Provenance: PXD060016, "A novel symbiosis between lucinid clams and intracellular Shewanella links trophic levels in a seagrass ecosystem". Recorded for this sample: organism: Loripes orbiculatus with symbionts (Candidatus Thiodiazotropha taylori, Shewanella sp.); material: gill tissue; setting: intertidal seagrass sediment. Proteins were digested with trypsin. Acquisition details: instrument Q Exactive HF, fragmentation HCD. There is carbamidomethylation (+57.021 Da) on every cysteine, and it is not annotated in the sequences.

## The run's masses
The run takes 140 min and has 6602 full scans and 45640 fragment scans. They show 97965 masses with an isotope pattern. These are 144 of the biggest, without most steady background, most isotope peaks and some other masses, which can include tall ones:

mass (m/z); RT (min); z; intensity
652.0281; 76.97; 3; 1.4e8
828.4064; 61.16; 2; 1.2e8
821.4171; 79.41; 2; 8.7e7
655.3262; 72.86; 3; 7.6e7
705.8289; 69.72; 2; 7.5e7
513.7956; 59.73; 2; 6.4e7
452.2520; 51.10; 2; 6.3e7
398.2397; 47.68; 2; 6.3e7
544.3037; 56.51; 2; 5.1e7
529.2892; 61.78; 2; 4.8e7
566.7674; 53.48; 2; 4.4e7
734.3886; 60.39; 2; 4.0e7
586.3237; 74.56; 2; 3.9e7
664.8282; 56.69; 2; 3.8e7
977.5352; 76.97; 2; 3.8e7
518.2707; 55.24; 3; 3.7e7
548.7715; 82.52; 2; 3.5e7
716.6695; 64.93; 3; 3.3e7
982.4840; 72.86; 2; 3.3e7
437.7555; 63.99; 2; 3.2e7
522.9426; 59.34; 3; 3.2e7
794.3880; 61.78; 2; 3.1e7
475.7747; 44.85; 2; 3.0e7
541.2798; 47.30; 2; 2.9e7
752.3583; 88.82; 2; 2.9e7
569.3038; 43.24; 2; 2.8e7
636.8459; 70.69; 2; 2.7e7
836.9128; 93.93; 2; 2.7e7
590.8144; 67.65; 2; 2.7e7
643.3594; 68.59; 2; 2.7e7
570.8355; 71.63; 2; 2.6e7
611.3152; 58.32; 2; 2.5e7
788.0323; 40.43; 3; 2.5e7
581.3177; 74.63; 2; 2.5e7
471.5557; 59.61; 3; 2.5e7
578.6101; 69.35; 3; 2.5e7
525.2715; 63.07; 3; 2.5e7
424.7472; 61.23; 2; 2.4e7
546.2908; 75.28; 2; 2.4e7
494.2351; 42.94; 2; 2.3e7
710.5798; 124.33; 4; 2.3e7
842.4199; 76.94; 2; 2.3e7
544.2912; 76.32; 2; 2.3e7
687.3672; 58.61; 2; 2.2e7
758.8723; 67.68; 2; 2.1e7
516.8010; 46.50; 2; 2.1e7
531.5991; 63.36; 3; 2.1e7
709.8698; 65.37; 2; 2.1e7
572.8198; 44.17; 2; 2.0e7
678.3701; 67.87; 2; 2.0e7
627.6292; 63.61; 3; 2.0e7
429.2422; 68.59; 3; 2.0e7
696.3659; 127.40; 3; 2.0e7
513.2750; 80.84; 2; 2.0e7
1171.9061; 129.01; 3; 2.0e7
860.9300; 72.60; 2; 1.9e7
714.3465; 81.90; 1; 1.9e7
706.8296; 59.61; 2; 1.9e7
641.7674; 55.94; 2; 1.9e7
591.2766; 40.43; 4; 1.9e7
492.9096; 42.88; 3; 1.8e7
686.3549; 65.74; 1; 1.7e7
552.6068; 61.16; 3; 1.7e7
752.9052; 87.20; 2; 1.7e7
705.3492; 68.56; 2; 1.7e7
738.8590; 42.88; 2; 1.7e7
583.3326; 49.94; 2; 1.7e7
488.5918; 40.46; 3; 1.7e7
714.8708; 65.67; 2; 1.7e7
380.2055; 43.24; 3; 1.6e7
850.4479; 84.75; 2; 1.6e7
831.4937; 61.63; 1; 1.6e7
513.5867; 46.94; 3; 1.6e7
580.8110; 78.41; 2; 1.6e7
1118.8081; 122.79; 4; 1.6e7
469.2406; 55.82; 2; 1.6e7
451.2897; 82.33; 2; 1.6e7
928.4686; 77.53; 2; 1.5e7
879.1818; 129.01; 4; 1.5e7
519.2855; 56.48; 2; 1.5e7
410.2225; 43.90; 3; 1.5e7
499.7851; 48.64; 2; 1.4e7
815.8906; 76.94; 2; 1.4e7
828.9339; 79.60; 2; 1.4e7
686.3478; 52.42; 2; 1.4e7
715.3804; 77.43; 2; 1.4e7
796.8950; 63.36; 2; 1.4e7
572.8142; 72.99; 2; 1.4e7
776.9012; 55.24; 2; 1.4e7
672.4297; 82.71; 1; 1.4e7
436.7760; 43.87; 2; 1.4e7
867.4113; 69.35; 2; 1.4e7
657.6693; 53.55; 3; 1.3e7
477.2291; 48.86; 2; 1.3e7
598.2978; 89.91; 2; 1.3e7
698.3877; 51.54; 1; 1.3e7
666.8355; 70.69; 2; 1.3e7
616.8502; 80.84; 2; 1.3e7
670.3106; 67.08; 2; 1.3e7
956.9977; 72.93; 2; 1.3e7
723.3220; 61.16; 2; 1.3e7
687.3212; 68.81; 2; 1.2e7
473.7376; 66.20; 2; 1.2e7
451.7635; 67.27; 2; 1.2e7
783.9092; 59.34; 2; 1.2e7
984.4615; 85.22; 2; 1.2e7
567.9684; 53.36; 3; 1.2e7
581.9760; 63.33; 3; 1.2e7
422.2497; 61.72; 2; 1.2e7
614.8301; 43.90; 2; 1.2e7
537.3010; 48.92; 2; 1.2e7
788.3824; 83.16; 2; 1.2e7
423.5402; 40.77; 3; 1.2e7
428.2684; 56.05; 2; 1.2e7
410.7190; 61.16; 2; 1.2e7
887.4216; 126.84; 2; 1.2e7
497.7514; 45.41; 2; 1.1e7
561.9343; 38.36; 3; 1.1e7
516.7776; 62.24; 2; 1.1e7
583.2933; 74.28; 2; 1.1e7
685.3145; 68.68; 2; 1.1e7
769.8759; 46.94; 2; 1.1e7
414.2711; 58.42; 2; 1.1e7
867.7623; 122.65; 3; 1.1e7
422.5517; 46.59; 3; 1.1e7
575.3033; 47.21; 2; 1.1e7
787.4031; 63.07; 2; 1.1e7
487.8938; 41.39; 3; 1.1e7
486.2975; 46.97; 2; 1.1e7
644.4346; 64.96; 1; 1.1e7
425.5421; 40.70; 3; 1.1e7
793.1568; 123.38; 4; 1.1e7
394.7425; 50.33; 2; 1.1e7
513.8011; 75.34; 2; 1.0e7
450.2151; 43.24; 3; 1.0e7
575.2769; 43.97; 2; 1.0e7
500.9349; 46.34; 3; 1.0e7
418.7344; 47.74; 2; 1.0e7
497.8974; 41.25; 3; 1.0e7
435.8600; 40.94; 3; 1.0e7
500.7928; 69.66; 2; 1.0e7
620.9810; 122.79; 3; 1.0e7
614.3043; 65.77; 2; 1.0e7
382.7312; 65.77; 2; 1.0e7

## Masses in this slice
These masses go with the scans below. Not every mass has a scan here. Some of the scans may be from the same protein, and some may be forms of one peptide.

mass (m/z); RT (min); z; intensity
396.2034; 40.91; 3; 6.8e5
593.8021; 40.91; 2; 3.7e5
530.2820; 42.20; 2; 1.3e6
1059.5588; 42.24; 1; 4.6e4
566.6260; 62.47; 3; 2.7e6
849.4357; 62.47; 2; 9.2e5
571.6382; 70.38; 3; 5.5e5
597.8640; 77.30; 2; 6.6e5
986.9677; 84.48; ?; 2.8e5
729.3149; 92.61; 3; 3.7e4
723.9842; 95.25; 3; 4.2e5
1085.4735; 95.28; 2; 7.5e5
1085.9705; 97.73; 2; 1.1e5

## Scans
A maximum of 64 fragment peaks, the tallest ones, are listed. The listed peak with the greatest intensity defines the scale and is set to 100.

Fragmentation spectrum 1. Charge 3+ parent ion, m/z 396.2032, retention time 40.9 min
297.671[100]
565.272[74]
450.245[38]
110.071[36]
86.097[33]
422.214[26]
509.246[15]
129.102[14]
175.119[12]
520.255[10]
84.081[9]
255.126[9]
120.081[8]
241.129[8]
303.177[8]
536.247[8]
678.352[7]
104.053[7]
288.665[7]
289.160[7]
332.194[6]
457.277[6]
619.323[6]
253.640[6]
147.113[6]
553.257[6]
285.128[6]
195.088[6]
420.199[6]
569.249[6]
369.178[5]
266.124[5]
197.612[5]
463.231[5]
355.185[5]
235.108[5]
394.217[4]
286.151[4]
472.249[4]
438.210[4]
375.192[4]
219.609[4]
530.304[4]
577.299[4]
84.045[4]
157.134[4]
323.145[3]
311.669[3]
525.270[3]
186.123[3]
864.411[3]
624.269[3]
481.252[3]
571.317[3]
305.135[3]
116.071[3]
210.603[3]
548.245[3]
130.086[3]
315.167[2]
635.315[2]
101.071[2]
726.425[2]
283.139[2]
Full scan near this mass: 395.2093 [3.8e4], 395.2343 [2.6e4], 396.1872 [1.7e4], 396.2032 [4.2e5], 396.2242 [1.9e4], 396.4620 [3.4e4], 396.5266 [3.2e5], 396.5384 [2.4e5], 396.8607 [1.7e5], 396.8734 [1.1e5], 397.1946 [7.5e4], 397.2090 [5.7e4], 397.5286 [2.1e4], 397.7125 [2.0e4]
Fragment ions: 175.119 y1 +R, 303.177 y2 +Q, 450.245 y3 +F, 565.272 y4 +D, 283.139 y4++, 678.352 y5 +I, 864.411 y7 +DA, 525.270 y9++ +GK, 195.088 b2 +HG, 438.210 b4 +KD, 219.609 b4++, 509.246 b5 +A, 255.126 b5++, 311.669 b6++ +I, 369.178 b7++ +D, 286.151 y2-NH3, 548.245 y4-NH3, 420.199 b4-H2O, 210.603 b4-H2O++, 481.252 a5, 186.123 GK internal, 315.167 KDA internal, 84.045 Q-NH3 immonium, 84.081 K-NH3 immonium, 86.097 L/I immonium, 101.071 Q immonium, 110.071 H immonium, 120.081 F immonium
Top hit: HGKDAIDFQR 0.99

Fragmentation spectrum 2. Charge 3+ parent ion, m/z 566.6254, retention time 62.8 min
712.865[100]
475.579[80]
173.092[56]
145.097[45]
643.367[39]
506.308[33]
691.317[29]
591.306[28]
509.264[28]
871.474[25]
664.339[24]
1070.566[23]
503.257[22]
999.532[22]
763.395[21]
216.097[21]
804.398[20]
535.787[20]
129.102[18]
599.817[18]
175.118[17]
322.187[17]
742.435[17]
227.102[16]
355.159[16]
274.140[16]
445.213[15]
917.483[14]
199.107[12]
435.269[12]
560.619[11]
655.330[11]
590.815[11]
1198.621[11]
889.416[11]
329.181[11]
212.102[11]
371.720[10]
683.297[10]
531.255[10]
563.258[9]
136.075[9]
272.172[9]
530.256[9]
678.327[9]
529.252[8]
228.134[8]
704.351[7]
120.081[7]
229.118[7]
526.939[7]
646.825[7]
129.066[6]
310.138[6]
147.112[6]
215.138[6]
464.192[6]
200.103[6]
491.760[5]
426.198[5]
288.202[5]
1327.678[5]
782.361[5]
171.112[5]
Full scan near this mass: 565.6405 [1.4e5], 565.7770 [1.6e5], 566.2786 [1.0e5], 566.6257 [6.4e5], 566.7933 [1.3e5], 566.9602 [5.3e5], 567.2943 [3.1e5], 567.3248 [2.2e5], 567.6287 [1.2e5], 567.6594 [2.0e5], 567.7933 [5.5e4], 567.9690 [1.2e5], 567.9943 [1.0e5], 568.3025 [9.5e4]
Fragment ions: none made
Top hit: unassigned

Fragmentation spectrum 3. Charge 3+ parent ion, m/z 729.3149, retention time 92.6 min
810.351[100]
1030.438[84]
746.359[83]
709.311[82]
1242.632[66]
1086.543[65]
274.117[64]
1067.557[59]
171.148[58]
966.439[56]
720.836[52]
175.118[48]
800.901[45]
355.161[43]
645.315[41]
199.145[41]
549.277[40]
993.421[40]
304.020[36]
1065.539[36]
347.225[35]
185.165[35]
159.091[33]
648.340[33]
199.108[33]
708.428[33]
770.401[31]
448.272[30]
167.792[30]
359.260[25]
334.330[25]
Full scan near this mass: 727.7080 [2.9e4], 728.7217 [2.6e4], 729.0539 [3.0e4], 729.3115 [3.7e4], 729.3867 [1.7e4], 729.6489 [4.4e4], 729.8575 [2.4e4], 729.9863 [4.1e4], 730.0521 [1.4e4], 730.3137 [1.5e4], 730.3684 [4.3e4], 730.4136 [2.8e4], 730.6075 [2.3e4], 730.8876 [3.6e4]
Fragment ions: 175.118 y1 +R, 549.277 y4 +NM(ox)L, 709.311 y5 +C, 355.161 y5++, 810.351 y6 +T, 1030.438 y8 +GY, 199.145 b2 +VV, 993.421 b8, 645.315 y5-CH4SO, 746.359 y6-CH4SO, 966.439 y8-CH4SO, 171.148 a2, 159.091 W immonium
Top hit: VVSWYDNEYGYTCNM(ox)LR 0.90
From: Glyceraldehyde-3-phosphate dehydrogenase (gap, A0A9E4N6D2, Candidatus Thiodiazotropha)

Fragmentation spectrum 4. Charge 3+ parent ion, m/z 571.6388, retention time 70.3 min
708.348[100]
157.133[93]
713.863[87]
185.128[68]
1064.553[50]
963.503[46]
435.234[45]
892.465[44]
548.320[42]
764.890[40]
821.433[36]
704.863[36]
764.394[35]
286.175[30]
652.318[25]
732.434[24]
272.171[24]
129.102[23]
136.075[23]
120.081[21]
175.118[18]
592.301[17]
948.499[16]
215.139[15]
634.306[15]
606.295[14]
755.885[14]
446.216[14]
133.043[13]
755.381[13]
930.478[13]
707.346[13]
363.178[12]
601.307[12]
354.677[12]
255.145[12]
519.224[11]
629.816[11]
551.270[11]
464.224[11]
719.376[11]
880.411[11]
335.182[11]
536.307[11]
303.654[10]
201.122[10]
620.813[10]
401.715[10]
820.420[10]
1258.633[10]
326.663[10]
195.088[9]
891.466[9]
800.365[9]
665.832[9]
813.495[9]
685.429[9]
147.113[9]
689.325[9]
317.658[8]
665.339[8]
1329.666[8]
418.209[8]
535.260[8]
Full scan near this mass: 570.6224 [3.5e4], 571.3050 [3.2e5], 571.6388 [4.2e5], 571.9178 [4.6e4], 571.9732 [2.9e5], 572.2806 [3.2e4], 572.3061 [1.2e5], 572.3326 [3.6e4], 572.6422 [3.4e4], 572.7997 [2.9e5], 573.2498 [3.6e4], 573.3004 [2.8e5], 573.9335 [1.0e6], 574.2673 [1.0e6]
Fragment ions: 175.118 y1 +R, 272.171 y2 +P, 435.234 y3 +Y, 548.320 y4 +I, 708.348 y5 +C, 354.677 y5++, 821.433 y6 +I, 892.465 y7 +A, 963.503 y8 +A, 1064.553 y9 +T, 601.307 y10++ +H, 1258.633 y11 +G, 629.816 y11++, 1329.666 y12 +A, 665.339 y12++, 713.863 y13++ +P, 764.394 y14++ +T, 185.128 b2 +AL, 286.175 b3 +T, 891.466 b10, 255.145 y2-NH3, 418.209 y3-NH3, 592.301 y10-H2O++, 620.813 y11-H2O++, 704.863 y13-H2O++, 755.381 y14-H2O++, 401.715 b9-H2O++, 157.133 a2, 195.088 GH internal, 215.139 LT internal, 363.178 PAGH internal, 464.224 PAGHT internal, 535.260 PAGHTA internal, 133.043 C(cam) immonium, 136.075 Y immonium, 755.885 y14-H2O++ M+1, 764.890 y14++ M+1
Top hit: ALTPAGHTAAICIYPR via the M+1 peak 0.99

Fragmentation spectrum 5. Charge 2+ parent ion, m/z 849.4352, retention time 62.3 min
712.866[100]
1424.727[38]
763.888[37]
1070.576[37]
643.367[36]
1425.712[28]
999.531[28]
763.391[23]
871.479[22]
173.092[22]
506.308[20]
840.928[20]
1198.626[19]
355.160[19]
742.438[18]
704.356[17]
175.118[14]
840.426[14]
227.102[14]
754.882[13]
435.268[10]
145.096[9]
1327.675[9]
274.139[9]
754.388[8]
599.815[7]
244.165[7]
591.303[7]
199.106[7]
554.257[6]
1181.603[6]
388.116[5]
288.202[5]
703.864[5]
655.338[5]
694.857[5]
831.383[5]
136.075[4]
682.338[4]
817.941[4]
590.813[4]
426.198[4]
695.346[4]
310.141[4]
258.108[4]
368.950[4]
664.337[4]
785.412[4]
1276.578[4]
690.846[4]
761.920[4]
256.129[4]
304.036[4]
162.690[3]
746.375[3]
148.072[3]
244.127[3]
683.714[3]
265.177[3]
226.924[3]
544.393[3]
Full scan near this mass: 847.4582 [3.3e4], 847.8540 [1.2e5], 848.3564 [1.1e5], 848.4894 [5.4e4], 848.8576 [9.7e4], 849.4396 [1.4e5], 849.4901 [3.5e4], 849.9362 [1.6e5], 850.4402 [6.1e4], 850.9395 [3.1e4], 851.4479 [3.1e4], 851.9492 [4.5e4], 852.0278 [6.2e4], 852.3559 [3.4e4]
Fragment ions: none made
Top hit: unknown

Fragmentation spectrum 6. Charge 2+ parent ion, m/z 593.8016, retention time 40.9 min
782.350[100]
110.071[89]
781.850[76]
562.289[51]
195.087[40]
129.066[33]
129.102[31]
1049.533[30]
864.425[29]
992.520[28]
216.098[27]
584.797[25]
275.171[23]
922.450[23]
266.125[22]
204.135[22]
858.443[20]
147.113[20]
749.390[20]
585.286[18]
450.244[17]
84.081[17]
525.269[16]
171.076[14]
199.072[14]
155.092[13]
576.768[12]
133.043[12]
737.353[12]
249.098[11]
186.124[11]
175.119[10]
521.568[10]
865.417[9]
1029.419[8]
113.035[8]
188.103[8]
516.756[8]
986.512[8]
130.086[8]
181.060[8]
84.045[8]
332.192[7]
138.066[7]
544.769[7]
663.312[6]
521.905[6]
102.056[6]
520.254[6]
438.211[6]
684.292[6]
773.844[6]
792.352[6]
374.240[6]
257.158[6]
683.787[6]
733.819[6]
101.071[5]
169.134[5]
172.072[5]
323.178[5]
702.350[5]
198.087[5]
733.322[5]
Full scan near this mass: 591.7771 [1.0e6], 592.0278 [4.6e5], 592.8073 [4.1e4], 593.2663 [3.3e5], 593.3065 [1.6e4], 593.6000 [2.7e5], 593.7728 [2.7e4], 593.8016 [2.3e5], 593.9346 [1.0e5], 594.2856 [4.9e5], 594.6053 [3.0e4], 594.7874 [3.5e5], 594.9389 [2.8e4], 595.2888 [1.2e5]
The same neutral mass as scan 1, in a different charge state and at about the same time. Shared peaks include scan 1's b2, b4, y1, y3, y7 and y9++.
Fragment ions: 175.119 y1 +R, 450.244 y3 +FQ, 749.390 y6 +AID, 864.425 y7 +D, 992.520 y8 +K, 1049.533 y9 +G, 525.269 y9++, 195.087 b2 +HG, 323.178 b3 +K, 438.211 b4 +D, 737.353 b7 +AID, 516.756 y9-NH3++, 584.797 prec-H2O++, 585.286 prec-NH3++, 84.045 Q-NH3 immonium, 84.081 K-NH3 immonium, 101.071 Q immonium, 110.071 H immonium
Top hit: HGKDAIDFQR 0.99

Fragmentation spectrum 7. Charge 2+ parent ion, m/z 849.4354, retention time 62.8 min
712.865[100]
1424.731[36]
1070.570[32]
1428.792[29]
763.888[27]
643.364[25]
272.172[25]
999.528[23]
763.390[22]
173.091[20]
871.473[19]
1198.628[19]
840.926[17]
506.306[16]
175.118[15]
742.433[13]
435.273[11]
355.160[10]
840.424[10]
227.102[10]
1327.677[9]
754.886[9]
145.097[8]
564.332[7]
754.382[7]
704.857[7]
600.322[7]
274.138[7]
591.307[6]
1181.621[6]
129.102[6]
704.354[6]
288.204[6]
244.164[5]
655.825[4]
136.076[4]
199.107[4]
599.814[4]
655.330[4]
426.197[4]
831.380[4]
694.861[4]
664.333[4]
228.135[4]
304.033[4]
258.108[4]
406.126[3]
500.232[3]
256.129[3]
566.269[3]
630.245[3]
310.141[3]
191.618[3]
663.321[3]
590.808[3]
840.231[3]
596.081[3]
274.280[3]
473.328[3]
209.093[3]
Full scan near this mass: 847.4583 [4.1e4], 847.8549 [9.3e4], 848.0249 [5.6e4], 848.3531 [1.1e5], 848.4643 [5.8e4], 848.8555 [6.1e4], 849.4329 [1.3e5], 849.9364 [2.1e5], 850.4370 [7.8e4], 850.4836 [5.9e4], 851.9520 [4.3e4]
Fragment ions: none made
Top hit: no peptide assigned

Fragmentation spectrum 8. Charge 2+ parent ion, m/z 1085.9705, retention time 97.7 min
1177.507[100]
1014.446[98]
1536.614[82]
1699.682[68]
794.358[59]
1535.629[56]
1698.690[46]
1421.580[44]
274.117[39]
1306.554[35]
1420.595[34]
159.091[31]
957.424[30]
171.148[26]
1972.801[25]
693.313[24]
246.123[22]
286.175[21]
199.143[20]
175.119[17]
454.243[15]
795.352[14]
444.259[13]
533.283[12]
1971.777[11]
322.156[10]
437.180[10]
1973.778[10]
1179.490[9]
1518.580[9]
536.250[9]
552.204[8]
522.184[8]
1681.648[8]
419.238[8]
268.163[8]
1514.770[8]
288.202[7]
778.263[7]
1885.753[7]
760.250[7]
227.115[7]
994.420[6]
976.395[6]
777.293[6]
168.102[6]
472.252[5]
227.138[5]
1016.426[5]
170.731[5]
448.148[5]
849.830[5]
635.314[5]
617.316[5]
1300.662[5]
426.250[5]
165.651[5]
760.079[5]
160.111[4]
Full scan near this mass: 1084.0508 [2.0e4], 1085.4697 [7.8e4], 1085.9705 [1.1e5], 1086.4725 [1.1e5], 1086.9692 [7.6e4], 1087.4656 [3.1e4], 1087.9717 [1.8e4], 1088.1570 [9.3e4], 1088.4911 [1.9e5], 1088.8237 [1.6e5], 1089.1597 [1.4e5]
Fragment ions: 175.119 y1 +R, 288.202 y2 +L, 419.238 y3 +M, 533.283 y4 +N, 693.313 y5 +C, 794.358 y6 +T, 957.424 y7 +Y, 1014.446 y8 +G, 1177.507 y9 +Y, 1306.554 y10 +E, 1420.595 y11 +N, 1535.629 y12 +D, 1698.690 y13 +Y, 1971.777 y15 +SW, 199.143 b2 +VV, 286.175 b3 +S, 472.252 b4 +W, 635.314 b5 +Y, 1518.580 y12-NH3, 1681.648 y13-NH3, 268.163 b3-H2O, 454.243 b4-H2O, 617.316 b5-H2O, 976.395 b8-NH3, 171.148 a2, 444.259 a4, 246.123 SW-CO internal, 274.117 SW internal, 437.180 SWY internal, 522.184 YDNE internal, 536.250 VSWY internal, 552.204 SWYD internal, 159.091 W immonium, 1699.682 y13 M+1
Top hit: VVSWYDNEYGYTCNMLR via the M+1 peak 0.45; alternatively VVSWYDN(deam)EYGYTCNMLR 0.40
From: Glyceraldehyde-3-phosphate dehydrogenase (gap, A0A9E4N6D2, Candidatus Thiodiazotropha)

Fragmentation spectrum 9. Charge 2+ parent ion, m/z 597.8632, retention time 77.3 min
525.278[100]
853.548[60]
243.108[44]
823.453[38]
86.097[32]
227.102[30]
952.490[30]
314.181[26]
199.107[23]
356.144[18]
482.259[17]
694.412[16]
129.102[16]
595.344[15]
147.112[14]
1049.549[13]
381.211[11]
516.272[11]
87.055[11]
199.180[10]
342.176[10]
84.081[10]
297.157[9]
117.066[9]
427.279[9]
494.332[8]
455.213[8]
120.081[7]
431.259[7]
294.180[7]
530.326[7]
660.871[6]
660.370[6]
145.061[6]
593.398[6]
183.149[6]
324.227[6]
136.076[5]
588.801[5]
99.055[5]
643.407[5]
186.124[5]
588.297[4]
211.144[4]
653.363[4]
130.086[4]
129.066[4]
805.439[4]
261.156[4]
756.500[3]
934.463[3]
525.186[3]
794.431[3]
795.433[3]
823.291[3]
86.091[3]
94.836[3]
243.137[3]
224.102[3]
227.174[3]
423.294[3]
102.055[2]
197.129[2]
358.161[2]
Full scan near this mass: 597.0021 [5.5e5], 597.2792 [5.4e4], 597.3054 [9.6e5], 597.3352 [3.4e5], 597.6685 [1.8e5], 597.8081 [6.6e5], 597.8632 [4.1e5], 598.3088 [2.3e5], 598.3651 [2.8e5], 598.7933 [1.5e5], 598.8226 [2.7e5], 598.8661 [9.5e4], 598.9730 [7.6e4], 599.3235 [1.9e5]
Fragment ions: 147.112 y1 +K, 261.156 y2 +N, 431.259 y4 +AV, 530.326 y5 +V, 643.407 y6 +I, 756.500 y7 +L, 853.548 y8 +P, 427.279 y8++, 129.066 b2 +AG, 243.108 b3 +N, 342.176 b4 +V, 129.102 y1-H2O, 130.086 y1-NH3, 314.181 a4, 324.227 PLI internal, 423.294 VPLI internal, 494.332 PLIVA internal, 593.398 PLIVAV internal, 84.081 K-NH3 immonium, 86.097 L/I immonium, 87.055 N immonium
Top hit: AGNVPLIVAVNK 0.99
From: Translation initiation factor IF-2 (infB, A0AAE4PWI7, Shewanella xiamenensis)

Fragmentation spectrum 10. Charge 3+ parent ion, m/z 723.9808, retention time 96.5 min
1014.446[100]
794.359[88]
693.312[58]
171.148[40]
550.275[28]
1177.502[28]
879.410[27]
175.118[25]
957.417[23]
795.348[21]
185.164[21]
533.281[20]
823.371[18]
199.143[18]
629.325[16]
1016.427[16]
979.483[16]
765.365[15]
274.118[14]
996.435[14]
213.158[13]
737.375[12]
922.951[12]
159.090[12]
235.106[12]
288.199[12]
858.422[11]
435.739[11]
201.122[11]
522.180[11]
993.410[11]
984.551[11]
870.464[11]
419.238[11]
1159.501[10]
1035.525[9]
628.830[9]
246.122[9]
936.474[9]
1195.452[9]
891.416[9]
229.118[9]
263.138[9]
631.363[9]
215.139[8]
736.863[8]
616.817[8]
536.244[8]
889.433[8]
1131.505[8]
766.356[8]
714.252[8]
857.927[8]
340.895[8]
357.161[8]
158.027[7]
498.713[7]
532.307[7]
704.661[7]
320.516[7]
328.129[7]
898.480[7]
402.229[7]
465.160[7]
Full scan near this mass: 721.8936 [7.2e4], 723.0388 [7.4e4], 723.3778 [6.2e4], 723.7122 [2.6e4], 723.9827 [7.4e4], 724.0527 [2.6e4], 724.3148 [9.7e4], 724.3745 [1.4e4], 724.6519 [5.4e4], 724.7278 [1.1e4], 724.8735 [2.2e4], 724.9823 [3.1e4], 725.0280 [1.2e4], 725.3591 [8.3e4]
Against scan 3, the neutral mass is about 16.00 Da lighter. The peaks in common include scan 3's b2, b8 and y1. Shifted by that mass: scan 3's y4 to 533.281, y5 to 693.312, y6 to 794.359, y8 to 1014.446.
Fragment ions: 175.118 y1 +R, 288.199 y2 +L, 419.238 y3 +M, 533.281 y4 +N, 693.312 y5 +C, 794.359 y6 +T, 957.417 y7 +Y, 1014.446 y8 +G, 1177.502 y9 +Y, 199.143 b2 +VV, 993.410 b8, 996.435 y8-H2O, 498.713 y8-H2O++, 1159.501 y9-H2O, 171.148 a2, 246.122 SW-CO internal, 274.118 SW internal, 522.180 YDNE internal, 536.244 VSWY internal, 159.090 W immonium
Top hit: VVSWYDNEYGYTCNMLR 0.90
From: Glyceraldehyde-3-phosphate dehydrogenase (gap, A0A9E4N6D2, Candidatus Thiodiazotropha)

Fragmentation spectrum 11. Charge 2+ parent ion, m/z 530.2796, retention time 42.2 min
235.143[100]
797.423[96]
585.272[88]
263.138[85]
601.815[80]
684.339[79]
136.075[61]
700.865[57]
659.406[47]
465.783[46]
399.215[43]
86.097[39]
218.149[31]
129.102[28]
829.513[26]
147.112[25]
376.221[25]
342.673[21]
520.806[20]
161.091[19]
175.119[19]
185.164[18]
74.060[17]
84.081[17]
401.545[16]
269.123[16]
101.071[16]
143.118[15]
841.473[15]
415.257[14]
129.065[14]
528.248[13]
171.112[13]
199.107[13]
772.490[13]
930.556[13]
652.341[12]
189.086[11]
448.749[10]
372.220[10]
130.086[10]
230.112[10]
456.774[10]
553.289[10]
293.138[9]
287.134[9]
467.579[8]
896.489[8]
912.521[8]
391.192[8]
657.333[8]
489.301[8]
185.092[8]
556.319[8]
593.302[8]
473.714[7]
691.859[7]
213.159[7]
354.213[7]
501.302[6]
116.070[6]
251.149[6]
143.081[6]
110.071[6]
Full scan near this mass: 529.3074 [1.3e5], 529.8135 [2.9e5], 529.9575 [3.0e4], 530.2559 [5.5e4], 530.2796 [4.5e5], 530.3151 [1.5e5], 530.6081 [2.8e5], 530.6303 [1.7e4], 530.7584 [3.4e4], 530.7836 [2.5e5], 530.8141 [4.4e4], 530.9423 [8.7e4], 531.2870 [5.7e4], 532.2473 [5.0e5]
Fragment ions: 175.119 y1 +R, 391.192 y3 +SE, 528.248 y4 +H, 585.272 y5 +G, 293.138 y5++, 684.339 y6 +V, 342.673 y6++, 797.423 y7 +I, 399.215 y7++, 896.489 y8 +V, 448.749 y8++, 263.138 b2 +YV, 376.221 b3 +I, 287.134 y2-NH3, 235.143 a2, 185.164 VI-CO internal, 213.159 VI internal, 86.097 L/I immonium, 110.071 H immonium, 136.075 Y immonium
Top hit: YVIVGHSER 0.90
From: Triosephosphate isomerase (tpiA, A0A944MBX4, Candidatus Thiodiazotropha)

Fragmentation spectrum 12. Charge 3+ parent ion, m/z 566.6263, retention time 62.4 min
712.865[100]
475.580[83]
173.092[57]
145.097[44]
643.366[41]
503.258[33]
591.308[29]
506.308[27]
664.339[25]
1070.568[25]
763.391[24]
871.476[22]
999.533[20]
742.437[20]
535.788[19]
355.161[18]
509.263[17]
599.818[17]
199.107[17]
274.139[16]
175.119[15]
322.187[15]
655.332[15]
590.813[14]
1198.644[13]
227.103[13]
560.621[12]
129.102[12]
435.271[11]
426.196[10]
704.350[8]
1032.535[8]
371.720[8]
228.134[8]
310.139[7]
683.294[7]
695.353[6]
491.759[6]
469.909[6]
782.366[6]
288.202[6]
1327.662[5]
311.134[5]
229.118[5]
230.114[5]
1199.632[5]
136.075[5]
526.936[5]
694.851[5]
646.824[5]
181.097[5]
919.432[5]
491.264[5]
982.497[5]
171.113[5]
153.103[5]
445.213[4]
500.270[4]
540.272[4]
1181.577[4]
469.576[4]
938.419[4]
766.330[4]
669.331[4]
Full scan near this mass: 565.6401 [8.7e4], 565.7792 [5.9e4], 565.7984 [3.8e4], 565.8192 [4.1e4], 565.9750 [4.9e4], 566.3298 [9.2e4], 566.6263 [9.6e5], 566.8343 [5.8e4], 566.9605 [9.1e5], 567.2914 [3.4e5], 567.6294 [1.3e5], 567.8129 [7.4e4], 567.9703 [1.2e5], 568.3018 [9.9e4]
Fragment ions: none made
Top hit: unidentified

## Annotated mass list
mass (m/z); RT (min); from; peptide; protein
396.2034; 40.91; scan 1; HGKDAIDFQR; -
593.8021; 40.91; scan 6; HGKDAIDFQR; -
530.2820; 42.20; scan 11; YVIVGHSER; tpiA
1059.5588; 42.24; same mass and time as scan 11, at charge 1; YVIVGHSER; tpiA
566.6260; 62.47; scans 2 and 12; no label; -
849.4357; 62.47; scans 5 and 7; no label; -
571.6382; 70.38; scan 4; ALTPAGHTAAICIYPR via the M+1 peak; -
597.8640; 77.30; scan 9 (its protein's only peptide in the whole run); AGNVPLIVAVNK; infB (rests on one peptide)
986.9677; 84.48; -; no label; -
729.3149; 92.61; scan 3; VVSWYDNEYGYTCNM(ox)LR; gap
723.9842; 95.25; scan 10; VVSWYDNEYGYTCNMLR; gap
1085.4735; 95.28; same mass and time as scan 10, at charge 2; VVSWYDNEYGYTCNMLR; gap
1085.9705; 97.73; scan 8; VVSWYDNEYGYTCNMLR via the M+1 peak (uncertain); gap